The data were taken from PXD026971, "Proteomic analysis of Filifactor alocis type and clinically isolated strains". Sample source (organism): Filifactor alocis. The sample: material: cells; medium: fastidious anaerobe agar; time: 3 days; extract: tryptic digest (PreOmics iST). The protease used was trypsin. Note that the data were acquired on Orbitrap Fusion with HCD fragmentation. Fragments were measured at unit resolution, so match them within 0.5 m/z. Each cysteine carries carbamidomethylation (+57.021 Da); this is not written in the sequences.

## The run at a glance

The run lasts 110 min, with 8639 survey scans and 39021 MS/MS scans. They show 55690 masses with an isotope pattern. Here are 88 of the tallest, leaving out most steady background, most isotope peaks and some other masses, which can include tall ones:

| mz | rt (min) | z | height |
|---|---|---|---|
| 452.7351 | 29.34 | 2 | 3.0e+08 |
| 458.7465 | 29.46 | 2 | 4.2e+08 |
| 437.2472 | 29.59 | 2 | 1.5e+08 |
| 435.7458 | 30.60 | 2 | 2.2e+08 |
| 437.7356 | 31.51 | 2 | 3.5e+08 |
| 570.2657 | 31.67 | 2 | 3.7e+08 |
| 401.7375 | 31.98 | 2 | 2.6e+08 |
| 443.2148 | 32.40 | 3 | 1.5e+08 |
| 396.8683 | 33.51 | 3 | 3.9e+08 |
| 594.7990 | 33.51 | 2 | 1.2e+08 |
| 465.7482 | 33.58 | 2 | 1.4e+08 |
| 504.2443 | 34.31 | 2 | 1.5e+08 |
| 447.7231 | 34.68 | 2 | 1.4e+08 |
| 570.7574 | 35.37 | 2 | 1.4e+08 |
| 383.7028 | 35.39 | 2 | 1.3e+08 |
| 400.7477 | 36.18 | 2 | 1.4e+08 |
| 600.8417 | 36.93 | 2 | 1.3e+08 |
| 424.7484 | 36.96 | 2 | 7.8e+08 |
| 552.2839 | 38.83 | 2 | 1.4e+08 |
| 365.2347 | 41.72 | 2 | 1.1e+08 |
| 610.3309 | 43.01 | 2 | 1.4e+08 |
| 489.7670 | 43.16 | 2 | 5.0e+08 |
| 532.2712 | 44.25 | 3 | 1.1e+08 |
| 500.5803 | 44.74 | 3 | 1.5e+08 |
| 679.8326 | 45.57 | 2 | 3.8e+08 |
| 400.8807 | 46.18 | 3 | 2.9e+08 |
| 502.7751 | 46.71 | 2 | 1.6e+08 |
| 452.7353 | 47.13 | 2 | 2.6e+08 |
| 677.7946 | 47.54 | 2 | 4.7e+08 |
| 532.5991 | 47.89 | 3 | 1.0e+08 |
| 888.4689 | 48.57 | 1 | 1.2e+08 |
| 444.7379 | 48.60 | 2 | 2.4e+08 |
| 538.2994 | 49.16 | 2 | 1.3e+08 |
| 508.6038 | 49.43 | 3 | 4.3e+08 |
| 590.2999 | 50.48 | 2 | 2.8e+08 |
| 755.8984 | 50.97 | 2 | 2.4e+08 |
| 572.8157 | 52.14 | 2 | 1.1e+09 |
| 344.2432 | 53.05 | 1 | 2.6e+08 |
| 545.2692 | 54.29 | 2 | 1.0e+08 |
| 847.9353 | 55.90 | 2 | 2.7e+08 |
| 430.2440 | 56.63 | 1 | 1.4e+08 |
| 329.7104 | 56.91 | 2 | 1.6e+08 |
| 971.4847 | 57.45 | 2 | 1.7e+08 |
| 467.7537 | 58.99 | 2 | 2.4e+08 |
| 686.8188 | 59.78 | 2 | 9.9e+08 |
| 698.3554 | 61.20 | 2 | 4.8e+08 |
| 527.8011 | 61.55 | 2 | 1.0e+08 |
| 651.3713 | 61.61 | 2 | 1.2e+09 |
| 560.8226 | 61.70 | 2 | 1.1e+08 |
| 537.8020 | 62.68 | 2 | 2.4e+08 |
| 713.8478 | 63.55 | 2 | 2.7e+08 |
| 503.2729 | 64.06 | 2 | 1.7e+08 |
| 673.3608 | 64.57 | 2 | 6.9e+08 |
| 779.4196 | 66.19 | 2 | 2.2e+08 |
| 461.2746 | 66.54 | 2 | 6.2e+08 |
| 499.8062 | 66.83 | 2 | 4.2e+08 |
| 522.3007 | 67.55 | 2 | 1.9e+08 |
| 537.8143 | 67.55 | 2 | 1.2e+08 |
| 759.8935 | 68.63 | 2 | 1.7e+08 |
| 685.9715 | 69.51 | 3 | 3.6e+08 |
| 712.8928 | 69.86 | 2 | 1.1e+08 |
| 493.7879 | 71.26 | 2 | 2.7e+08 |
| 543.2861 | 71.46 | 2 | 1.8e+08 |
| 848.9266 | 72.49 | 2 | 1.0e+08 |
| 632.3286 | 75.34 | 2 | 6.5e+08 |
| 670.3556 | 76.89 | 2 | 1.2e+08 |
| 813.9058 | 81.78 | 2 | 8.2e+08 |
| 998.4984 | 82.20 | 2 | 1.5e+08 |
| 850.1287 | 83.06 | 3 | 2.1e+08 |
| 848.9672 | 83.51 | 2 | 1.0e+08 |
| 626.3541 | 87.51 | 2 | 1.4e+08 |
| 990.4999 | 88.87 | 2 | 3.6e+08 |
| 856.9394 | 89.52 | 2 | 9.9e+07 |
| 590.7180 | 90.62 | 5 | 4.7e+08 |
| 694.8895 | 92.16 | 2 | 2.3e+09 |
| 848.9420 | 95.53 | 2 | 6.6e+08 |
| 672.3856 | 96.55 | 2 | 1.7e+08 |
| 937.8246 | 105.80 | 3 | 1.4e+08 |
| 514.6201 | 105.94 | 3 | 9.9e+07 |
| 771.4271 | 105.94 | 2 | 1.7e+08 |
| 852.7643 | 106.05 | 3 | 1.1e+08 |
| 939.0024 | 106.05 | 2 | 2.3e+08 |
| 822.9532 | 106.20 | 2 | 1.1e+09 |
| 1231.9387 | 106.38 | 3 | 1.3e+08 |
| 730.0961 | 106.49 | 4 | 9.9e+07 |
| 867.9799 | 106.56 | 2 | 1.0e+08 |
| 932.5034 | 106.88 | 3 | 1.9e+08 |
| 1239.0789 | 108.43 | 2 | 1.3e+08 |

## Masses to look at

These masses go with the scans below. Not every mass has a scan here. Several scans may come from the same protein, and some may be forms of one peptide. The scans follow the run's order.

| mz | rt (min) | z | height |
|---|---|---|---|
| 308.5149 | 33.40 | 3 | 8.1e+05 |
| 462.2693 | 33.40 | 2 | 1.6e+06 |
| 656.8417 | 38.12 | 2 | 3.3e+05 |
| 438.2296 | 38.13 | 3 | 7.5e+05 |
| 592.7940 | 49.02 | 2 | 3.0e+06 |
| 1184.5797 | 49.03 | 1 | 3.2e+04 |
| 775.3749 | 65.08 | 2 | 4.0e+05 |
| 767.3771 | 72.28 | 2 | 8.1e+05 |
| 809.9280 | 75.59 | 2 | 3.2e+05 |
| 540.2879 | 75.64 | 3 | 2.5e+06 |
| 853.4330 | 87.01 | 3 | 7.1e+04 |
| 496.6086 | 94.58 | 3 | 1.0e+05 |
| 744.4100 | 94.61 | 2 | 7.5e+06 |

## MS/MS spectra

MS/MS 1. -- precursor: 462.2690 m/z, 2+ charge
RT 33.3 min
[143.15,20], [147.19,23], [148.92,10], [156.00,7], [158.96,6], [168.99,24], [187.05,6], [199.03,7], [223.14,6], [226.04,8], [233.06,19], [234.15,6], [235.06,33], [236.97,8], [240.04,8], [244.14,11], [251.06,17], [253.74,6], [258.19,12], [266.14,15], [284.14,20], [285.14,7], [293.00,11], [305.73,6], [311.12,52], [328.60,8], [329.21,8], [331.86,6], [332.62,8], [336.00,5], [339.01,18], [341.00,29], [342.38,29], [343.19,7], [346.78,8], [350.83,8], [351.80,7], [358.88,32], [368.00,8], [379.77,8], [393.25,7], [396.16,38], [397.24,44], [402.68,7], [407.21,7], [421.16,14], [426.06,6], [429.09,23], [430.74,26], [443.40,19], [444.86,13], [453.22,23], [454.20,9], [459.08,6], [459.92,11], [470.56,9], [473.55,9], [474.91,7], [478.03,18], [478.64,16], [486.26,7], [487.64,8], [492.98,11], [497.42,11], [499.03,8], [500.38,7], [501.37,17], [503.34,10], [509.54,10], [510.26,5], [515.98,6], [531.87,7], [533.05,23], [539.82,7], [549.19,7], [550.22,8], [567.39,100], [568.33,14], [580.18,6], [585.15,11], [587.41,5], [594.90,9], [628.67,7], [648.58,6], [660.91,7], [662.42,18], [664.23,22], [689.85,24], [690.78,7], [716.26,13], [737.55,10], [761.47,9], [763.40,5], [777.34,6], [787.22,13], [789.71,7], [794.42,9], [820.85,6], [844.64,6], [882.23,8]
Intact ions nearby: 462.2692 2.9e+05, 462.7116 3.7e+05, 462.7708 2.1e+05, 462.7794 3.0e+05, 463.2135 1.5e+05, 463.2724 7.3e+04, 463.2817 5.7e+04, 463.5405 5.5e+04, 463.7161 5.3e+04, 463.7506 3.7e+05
Peak assignments: y1+ (147.19) | y2+ (284.14) | y3+ (397.24) | y5+ (567.39) | y6++ (341.00) | y7+ (737.55) | y8+ (794.42) | b2+ (187.05) | b3+ (244.14) | y2-H2O+ (266.14) | b2-H2O+ (168.99) | b3-H2O+ (226.04) | b5-H2O+ (396.16) | prec-H2O++ (453.22) | y5+ isotope (568.33)
Putative peptide: EGGIGIIHK
Reliability: 0.99
From: Inosine-5'-monophosphate dehydrogenase (guaB, D6GQT6)

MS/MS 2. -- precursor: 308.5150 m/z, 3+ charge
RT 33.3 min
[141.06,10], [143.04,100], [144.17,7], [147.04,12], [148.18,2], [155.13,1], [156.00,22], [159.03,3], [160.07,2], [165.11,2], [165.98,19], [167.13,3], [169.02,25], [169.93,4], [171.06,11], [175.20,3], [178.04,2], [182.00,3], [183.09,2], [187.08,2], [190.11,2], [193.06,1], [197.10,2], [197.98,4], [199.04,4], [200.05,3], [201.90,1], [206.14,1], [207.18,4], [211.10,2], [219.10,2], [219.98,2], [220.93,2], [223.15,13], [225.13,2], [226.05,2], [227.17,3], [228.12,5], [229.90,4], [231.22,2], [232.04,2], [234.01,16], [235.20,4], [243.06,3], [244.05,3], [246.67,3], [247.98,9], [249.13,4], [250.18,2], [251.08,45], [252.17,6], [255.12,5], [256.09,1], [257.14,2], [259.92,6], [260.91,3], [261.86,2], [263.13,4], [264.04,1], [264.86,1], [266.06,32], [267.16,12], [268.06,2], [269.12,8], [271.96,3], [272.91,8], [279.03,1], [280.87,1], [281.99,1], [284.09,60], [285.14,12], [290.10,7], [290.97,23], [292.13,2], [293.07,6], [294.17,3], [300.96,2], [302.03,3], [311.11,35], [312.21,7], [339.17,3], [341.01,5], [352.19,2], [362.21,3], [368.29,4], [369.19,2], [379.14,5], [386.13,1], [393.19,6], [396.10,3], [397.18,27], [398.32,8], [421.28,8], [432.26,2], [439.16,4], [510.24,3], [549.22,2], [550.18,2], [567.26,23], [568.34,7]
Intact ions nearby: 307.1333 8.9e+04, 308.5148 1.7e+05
The same neutral mass as scan 1, in a different charge state and at about the same time. Recurring here: scan 1's b3+, y1+, y2+, y3+ and y5+.
Peak assignments: y1+ (147.04) | y2+ (284.09) | y2++ (143.04) | y3+ (397.18) | y4+ (510.24) | y4+++ (171.06) | y5+ (567.26) | b3+ (244.05) | y2-H2O+ (266.06) | b2-H2O+ (169.02) | y3+ isotope (398.32) | y5+ isotope (568.34)
Putative peptide: EGGIGIIHK
Reliability: 0.99
From: Inosine-5'-monophosphate dehydrogenase (guaB, D6GQT6)

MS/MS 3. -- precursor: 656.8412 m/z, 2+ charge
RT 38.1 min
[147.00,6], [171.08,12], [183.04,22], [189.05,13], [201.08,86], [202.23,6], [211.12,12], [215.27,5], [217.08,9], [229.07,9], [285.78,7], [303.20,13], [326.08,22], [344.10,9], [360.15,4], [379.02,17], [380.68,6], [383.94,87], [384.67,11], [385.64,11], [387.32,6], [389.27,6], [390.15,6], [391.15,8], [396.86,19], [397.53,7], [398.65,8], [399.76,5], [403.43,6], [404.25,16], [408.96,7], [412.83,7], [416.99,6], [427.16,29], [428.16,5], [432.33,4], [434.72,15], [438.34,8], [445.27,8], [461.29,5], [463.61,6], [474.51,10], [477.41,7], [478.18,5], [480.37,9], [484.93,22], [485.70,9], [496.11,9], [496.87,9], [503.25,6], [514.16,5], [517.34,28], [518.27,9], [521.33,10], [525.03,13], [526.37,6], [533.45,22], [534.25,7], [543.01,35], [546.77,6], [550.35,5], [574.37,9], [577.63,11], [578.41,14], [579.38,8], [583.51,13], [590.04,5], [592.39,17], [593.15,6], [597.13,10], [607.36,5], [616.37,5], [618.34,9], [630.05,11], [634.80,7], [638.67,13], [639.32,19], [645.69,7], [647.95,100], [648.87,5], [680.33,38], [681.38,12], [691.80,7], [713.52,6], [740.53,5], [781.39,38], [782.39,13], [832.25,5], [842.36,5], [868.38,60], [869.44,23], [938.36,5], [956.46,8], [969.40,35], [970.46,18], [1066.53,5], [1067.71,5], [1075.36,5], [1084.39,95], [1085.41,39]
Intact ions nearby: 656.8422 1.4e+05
Peak assignments: y1+ (147.00) | y2+ (303.20) | y3+ (404.25) | y4+ (517.34) | y5+ (680.33) | y6+ (781.39) | y6++ (391.15) | y7+ (868.38) | y7++ (434.72) | y8+ (969.40) | y9+ (1084.39) | y9++ (543.01) | y10++ (592.39) | b2+ (229.07) | b3+ (344.10) | b4+ (445.27) | y9-H2O+ (1066.53) | b2-H2O+ (211.12) | b3-H2O+ (326.08) | b4-H2O+ (427.16) | b5-H2O+ (514.16) | a2+ (201.08) | prec-H2O++ (647.95) | b4-H2O+ isotope (428.16) | y4+ isotope (518.27) | y5+ isotope (681.38) | y6+ isotope (782.39) | y7+ isotope (869.44) | y8+ isotope (970.46) | y9+ isotope (1085.41)
Putative peptide: EVDTSTYLTRK
Reliability: 0.99
From: Inosine-5'-monophosphate dehydrogenase (guaB, D6GQT6)

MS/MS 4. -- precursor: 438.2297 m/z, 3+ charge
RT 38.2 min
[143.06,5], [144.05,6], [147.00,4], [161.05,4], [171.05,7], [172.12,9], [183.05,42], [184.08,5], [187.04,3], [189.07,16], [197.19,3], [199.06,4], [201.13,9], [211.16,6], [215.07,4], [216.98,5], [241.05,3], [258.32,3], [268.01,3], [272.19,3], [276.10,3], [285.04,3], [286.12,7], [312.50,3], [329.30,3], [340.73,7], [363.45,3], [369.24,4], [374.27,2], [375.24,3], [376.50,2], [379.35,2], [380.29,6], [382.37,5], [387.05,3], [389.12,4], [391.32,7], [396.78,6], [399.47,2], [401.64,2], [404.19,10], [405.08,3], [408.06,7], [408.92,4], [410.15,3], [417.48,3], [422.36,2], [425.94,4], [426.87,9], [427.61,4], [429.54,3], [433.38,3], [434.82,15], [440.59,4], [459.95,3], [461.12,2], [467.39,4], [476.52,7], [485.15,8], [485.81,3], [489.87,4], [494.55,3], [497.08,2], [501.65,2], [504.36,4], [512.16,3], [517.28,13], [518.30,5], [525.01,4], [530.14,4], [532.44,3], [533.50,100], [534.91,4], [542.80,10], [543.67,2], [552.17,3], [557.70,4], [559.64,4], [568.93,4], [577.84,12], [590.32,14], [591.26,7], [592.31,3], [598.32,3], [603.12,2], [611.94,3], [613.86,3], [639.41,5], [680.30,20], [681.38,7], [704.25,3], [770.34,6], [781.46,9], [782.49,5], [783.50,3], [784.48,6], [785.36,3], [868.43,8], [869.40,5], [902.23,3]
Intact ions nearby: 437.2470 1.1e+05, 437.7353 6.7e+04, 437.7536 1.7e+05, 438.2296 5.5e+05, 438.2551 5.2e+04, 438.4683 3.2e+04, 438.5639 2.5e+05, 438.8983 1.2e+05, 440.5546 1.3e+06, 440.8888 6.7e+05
The same neutral mass as scan 3, in a different charge state and at about the same time. Recurring here: scan 3's y1+, y3+, y4+, y5+, y6+, y7+, y7++ and y9++.
Peak assignments: y1+ (147.00) | y3+ (404.19) | y4+ (517.28) | y5+ (680.30) | y6+ (781.46) | y7+ (868.43) | y7++ (434.82) | y8++ (485.15) | y9++ (542.80) | a2+ (201.13) | y3+ isotope (405.08) | y4+ isotope (518.30) | y5+ isotope (681.38) | y6+ isotope (782.49) | y7+ isotope (869.40)
Putative peptide: EVDTSTYLTRK
Reliability: 0.99
From: Inosine-5'-monophosphate dehydrogenase (guaB, D6GQT6)

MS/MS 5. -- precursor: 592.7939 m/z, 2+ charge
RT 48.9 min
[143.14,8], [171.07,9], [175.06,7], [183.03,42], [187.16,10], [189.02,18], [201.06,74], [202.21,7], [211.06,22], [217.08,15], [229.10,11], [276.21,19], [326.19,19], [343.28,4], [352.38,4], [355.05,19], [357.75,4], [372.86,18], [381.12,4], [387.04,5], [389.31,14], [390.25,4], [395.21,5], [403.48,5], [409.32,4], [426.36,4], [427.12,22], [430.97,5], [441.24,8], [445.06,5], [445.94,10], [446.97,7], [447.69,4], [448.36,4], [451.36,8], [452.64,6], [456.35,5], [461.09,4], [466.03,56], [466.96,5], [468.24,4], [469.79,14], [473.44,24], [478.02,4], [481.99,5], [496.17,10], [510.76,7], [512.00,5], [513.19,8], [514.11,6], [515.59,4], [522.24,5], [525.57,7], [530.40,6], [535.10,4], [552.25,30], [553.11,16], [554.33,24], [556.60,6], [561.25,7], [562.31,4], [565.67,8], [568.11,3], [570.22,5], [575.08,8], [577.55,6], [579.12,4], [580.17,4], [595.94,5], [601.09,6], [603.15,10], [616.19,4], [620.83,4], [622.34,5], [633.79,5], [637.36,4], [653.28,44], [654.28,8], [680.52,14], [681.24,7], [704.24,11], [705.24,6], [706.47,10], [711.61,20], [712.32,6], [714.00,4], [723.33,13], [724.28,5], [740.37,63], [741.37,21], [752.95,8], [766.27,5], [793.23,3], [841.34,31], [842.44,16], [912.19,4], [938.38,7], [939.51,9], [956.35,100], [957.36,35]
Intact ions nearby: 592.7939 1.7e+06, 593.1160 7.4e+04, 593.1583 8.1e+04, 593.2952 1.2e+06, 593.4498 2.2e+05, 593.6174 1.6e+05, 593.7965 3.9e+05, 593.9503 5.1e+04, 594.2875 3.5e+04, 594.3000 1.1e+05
Compared with scan 4, this peptide measures about 128.09 Da lighter. Moved by the same mass: that scan's y3+ to 276.21 (y2+ here), y4+ to 389.31 (y3+ here), y5+ to 552.25 (y4+ here), y6+ to 653.28 (y5+ here), y7+ to 740.37 (y6+ here).
Peak assignments: y1+ (175.06) | y2+ (276.21) | y3+ (389.31) | y4+ (552.25) | y5+ (653.28) | y6+ (740.37) | y7+ (841.34) | y8+ (956.35) | b2+ (229.10) | b4+ (445.06) | y6-NH3+ (723.33) | y8-H2O+ (938.38) | y8-H2O++ (469.79) | b2-H2O+ (211.06) | b3-H2O+ (326.19) | b4-H2O+ (427.12) | a2+ (201.06) | y3+ isotope (390.25) | y5+ isotope (654.28) | y6-NH3+ isotope (724.28) | y6+ isotope (741.37) | y7+ isotope (842.44) | y8+ isotope (957.36)
Putative peptide: EVDTSTYLTR
Reliability: 0.99
From: Inosine-5'-monophosphate dehydrogenase (guaB, D6GQT6)

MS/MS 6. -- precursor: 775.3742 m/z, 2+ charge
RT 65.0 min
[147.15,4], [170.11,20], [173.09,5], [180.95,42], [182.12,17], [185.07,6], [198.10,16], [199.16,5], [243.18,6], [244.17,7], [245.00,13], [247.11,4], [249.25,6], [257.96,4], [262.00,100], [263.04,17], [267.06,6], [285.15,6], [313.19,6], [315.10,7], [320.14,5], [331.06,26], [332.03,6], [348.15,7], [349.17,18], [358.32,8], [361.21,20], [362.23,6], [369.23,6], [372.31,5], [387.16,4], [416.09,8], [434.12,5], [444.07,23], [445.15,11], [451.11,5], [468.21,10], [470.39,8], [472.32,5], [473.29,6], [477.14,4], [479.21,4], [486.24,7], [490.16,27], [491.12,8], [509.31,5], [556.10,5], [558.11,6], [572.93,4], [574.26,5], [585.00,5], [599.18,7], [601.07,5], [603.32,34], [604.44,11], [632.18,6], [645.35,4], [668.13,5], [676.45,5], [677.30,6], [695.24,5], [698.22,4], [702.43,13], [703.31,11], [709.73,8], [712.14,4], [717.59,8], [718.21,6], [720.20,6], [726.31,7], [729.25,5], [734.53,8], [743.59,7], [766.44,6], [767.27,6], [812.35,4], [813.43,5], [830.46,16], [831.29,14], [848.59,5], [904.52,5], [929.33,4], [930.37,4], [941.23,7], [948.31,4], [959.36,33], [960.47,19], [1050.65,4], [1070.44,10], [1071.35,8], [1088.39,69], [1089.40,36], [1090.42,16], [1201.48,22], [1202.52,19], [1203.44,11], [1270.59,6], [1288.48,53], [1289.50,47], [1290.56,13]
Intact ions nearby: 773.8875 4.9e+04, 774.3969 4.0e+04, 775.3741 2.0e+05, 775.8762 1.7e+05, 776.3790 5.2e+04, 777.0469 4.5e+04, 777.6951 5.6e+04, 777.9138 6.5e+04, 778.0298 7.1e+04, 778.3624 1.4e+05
Peak assignments: y1+ (147.15) | y3+ (361.21) | y4+ (490.16) | y5+ (603.32) | y6+ (702.43) | y7+ (830.46) | y8+ (959.36) | y9+ (1088.39) | y10+ (1201.48) | b3+ (349.17) | b6+ (720.20) | y7-H2O+ (812.35) | y7-NH3+ (813.43) | y9-H2O+ (1070.44) | b3-H2O+ (331.06) | b4-H2O+ (444.07) | b5-NH3+ (574.26) | b8-H2O+ (929.33) | a4+ (434.12) | b2-NH3+ or y2-NH3+ (245.00) | y2+ or b2+ (262.00) | y11+ or b11+ (1288.48) | y3+ isotope (362.23) | y4+ isotope (491.12) | y5+ isotope (604.44) | y8+ isotope (960.47) | y9-H2O+ isotope (1071.35) | y9+ isotope (1089.40) | y10+ isotope (1202.52)
Putative peptide: NM(ox)SIEEQVLEVDK
Reliability: 0.99
From: Inosine-5'-monophosphate dehydrogenase (guaB, D6GQT6)

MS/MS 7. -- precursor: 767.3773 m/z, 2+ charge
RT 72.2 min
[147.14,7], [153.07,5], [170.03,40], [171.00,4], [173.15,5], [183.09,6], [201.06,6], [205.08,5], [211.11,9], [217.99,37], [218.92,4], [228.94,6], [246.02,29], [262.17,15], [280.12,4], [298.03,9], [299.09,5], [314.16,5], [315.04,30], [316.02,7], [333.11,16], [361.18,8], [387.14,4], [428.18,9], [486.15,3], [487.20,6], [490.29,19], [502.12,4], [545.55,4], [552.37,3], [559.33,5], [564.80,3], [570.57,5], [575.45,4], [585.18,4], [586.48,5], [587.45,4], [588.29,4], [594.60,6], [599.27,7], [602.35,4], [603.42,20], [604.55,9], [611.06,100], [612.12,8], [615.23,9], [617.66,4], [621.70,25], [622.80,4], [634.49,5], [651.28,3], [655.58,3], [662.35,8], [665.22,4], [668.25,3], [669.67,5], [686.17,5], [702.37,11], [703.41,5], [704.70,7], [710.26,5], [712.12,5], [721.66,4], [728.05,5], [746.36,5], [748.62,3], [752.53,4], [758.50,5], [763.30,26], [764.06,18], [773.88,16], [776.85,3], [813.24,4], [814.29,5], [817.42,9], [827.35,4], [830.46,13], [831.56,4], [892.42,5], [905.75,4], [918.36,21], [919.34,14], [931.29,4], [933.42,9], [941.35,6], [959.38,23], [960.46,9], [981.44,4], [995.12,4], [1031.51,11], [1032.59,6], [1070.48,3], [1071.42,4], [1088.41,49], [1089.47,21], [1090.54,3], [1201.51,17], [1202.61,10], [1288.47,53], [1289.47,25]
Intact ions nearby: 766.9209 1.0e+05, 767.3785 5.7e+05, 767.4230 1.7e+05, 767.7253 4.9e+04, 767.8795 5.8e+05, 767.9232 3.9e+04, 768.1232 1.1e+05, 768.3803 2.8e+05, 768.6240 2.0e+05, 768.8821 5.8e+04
Compared with scan 6, this peptide measures about 15.99 Da lighter. Shared peaks include that scan's y3+, y4+, y5+, y6+, y7+, y8+, y9+ and y10+. Moved by the same mass: scan 6's b3+ to 333.11.
Peak assignments: y1+ (147.14) | y2+ (262.17) | y3+ (361.18) | y4+ (490.29) | y5+ (603.42) | y6+ (702.37) | y7+ (830.46) | y8+ (959.38) | y9+ (1088.41) | y10+ (1201.51) | y11+ (1288.47) | b2+ (246.02) | b3+ (333.11) | b8+ (931.29) | y9-H2O+ (1070.48) | y9-NH3+ (1071.42) | b2-NH3+ (228.94) | b3-H2O+ (315.04) | b4-H2O+ (428.18) | b6-H2O+ (686.17) | b7-H2O+ (814.29) | a2+ (217.99) | y5+ isotope (604.55) | y6+ isotope (703.41) | y7+ isotope (831.56) | y8+ isotope (960.46) | y9+ isotope (1089.47) | y10+ isotope (1202.61) | y11+ isotope (1289.47)
Putative peptide: NMSIEEQVLEVDK
Reliability: 0.99
From: Inosine-5'-monophosphate dehydrogenase (guaB, D6GQT6)

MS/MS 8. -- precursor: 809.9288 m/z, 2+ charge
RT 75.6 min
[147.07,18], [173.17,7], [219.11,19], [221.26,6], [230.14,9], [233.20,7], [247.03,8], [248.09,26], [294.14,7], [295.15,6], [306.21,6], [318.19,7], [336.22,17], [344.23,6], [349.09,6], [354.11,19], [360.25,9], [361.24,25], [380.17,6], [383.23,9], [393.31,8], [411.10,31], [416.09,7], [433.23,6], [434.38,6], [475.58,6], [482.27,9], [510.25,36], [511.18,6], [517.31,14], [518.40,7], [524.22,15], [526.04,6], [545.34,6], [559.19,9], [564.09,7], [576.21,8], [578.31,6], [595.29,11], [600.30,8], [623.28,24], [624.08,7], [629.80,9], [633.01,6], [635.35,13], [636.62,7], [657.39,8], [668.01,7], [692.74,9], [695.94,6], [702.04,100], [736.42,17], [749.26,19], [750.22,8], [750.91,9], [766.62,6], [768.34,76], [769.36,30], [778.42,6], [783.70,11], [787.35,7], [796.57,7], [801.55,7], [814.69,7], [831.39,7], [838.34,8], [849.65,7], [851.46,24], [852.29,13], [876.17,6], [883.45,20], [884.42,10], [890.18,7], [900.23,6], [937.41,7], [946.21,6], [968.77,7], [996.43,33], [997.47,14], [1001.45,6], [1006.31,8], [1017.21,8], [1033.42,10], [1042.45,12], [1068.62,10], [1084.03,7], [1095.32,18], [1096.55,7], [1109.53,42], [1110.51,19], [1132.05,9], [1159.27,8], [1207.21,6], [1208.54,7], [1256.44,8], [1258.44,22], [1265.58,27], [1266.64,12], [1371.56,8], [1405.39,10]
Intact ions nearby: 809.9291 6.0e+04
Peak assignments: y1+ (147.07) | y2+ (248.09) | y3+ (361.24) | y4+ (524.22) | y6+ (768.34) | y7+ (883.45) | y8+ (996.43) | y9+ (1109.53) | y10+ (1208.54) | y11+ (1265.58) | y12++ (702.04) | b3+ (354.11) | b4+ (411.10) | b5+ (510.25) | b6+ (623.28) | b7+ (736.42) | b8+ (851.46) | b11+ (1258.44) | b11++ (629.80) | b12+ (1371.56) | y2-H2O+ (230.14) | y3-NH3+ (344.23) | b3-H2O+ (336.22) | a5+ (482.27) | a6+ (595.29) | b5+ isotope (511.18) | y6+ isotope (769.36) | b8+ isotope (852.29) | y7+ isotope (884.42) | y8+ isotope (997.47) | y9+ isotope (1110.51) | y11+ isotope (1266.64)
Putative peptide: SEHGVIIDPFYLTK
Reliability: 0.99
From: Inosine-5'-monophosphate dehydrogenase (guaB, D6GQT6)

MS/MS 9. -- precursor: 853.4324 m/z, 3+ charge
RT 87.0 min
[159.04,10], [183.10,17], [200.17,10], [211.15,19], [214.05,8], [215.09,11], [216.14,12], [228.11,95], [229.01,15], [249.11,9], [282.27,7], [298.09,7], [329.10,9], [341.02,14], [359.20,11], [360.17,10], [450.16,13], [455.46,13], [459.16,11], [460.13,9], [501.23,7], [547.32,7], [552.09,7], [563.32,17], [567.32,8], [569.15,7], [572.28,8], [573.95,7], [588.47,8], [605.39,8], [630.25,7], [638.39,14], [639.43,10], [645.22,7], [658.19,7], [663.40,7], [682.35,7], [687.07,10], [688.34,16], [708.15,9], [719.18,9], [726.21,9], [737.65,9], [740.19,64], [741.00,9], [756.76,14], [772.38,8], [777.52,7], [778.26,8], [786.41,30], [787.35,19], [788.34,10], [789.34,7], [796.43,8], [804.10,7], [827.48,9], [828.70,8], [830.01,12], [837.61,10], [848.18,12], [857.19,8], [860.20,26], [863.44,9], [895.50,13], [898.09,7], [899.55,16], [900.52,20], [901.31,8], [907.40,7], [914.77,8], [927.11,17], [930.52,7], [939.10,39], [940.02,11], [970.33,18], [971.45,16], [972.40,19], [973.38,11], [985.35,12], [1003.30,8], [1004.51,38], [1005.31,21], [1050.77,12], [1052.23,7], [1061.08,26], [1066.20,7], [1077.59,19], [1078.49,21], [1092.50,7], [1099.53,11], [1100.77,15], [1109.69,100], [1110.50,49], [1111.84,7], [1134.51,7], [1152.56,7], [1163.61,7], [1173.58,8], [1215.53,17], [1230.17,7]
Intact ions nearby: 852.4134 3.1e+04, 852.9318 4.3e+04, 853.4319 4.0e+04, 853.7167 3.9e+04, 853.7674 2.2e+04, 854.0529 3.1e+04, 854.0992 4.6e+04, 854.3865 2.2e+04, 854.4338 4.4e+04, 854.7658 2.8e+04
Peak assignments: y3+ (359.20) | y9+ (985.35) | y11+ (1215.53) | y12++ (658.19) | y16++ (860.20) | y17++ (895.50) | y18++ (939.10) | y19++ (1004.51) | y20++ (1061.08) | y21++ (1109.69) | y21+++ (740.19) | b2+ (228.11) | b6+ (682.35) | b17++ (899.55) | b2-NH3+ (211.15) | b13-H2O++ (663.40) | a2+ (200.17) | b21++ or y21-H2O++ (1100.77)
Putative peptide: LNIPLMSAGMDTVTEHSM(ox)AIAIAR
Reliability: 0.99
From: Inosine-5'-monophosphate dehydrogenase (guaB, D6GQT6)

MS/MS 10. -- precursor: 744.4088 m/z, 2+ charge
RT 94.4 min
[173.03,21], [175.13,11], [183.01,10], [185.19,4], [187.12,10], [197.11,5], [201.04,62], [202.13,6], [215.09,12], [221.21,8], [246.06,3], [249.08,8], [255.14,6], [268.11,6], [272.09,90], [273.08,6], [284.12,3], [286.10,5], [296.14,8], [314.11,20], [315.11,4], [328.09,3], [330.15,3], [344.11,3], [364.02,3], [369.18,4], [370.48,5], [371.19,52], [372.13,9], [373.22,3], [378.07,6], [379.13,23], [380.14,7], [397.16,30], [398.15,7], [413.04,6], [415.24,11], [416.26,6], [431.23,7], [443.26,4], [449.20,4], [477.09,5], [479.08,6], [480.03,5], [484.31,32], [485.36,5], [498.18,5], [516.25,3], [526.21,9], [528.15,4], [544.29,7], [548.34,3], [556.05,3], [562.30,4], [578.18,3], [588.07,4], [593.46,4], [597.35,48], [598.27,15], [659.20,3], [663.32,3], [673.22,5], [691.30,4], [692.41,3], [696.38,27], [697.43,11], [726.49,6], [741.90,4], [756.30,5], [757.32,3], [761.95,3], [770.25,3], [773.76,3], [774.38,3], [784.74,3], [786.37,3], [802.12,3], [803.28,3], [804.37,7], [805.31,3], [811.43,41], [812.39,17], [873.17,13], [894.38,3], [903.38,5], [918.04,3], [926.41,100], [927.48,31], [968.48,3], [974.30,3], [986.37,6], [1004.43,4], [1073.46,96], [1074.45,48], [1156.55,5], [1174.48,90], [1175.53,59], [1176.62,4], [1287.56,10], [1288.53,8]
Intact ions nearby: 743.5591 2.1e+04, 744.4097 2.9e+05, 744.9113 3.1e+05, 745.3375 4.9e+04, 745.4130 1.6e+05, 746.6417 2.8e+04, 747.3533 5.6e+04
Peak assignments: y1+ (175.13) | y2+ (272.09) | y3+ (371.19) | y4+ (484.31) | y5+ (597.35) | y6+ (696.38) | y7+ (811.43) | y8+ (926.41) | y9+ (1073.46) | y10+ (1174.48) | y11+ (1287.56) | b2+ (201.04) | b3+ (314.11) | b4+ (415.24) | b5+ (562.30) | b9+ (1004.43) | y2-NH3+ (255.14) | y10-H2O+ (1156.55) | b2-H2O+ (183.01) | b3-H2O+ (296.14) | b4-H2O+ (397.16) | b5-H2O+ (544.29) | b6-H2O+ (659.20) | b9-H2O+ (986.37) | a2+ (173.03) | a3+ (286.10) | y3+ isotope (372.13) | y4+ isotope (485.36) | y5+ isotope (598.27) | y6+ isotope (697.43) | y7+ isotope (812.39) | y8+ isotope (927.48) | y9+ isotope (1074.45) | y10+ isotope (1175.53) | y11+ isotope (1288.53)
Putative peptide: EALTFDDVLLVPR
Reliability: 0.99
From: Inosine-5'-monophosphate dehydrogenase (guaB, D6GQT6)

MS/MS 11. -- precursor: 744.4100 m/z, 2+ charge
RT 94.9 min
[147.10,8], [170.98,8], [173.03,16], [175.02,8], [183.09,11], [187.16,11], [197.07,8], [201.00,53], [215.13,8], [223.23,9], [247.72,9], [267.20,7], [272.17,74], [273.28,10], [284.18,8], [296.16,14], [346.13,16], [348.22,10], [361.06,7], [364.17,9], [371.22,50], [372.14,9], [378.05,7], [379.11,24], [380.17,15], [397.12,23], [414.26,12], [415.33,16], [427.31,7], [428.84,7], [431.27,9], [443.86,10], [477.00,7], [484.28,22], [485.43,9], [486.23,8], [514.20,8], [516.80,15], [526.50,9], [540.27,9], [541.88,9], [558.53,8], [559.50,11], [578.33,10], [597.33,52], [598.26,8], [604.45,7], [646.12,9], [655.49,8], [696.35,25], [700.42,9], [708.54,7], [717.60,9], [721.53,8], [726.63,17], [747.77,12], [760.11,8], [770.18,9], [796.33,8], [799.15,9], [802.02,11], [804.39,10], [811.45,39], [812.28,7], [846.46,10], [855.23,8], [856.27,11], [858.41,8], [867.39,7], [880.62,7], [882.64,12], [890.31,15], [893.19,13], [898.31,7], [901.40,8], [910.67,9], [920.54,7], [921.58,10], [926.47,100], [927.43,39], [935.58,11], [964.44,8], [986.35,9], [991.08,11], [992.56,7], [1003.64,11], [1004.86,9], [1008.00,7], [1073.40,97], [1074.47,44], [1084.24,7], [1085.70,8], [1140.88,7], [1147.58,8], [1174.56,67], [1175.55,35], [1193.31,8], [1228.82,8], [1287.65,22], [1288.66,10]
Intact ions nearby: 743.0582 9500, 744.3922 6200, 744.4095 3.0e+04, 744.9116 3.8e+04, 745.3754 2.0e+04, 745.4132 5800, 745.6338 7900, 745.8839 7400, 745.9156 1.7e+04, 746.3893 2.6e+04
The same precursor as scan 10. Shared peaks include scan 10's y4+, y5+, y6+, y7+, y8+, y9+, y10+ and y11+.
Peak assignments: y1+ (175.02) | y2+ (272.17) | y3+ (371.22) | y4+ (484.28) | y5+ (597.33) | y6+ (696.35) | y7+ (811.45) | y8+ (926.47) | y9+ (1073.40) | y10+ (1174.56) | y11+ (1287.65) | b2+ (201.00) | b2-H2O+ (183.09) | b3-H2O+ (296.16) | b4-H2O+ (397.12) | b9-H2O+ (986.35) | a2+ (173.03) | y3+ isotope (372.14) | y4+ isotope (485.43) | y5+ isotope (598.26) | y7+ isotope (812.28) | y8+ isotope (927.43) | y9+ isotope (1074.47) | y10+ isotope (1175.55) | y11+ isotope (1288.66)
Putative peptide: EALTFDDVLLVPR
Reliability: 0.99
From: Inosine-5'-monophosphate dehydrogenase (guaB, D6GQT6)

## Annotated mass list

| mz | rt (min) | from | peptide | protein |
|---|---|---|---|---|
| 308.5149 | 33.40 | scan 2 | EGGIGIIHK | guaB |
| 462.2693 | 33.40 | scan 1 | EGGIGIIHK | guaB |
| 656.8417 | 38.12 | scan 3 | EVDTSTYLTRK | guaB |
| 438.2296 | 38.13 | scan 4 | EVDTSTYLTRK | guaB |
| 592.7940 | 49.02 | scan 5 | EVDTSTYLTR | guaB |
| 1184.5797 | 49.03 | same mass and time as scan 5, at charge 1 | EVDTSTYLTR | guaB |
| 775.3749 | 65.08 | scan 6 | NM(ox)SIEEQVLEVDK | guaB |
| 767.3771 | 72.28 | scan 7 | NMSIEEQVLEVDK | guaB |
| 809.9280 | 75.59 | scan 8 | SEHGVIIDPFYLTK | guaB |
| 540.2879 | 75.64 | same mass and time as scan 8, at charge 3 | SEHGVIIDPFYLTK | guaB |
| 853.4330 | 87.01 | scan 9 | LNIPLMSAGMDTVTEHSM(ox)AIAIAR | guaB |
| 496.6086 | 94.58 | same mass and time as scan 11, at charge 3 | EALTFDDVLLVPR | guaB |
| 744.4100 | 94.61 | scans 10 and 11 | EALTFDDVLLVPR | guaB |

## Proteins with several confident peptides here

- Scans 1, 2, 3, 4, 5, 6, 7, 8, 9, 10 and 11: 7 peptides of Inosine-5'-monophosphate dehydrogenase (guaB, D6GQT6). These scans cover residues 7-19, 27-37, 40-85 and 89-102 of its 487 residues.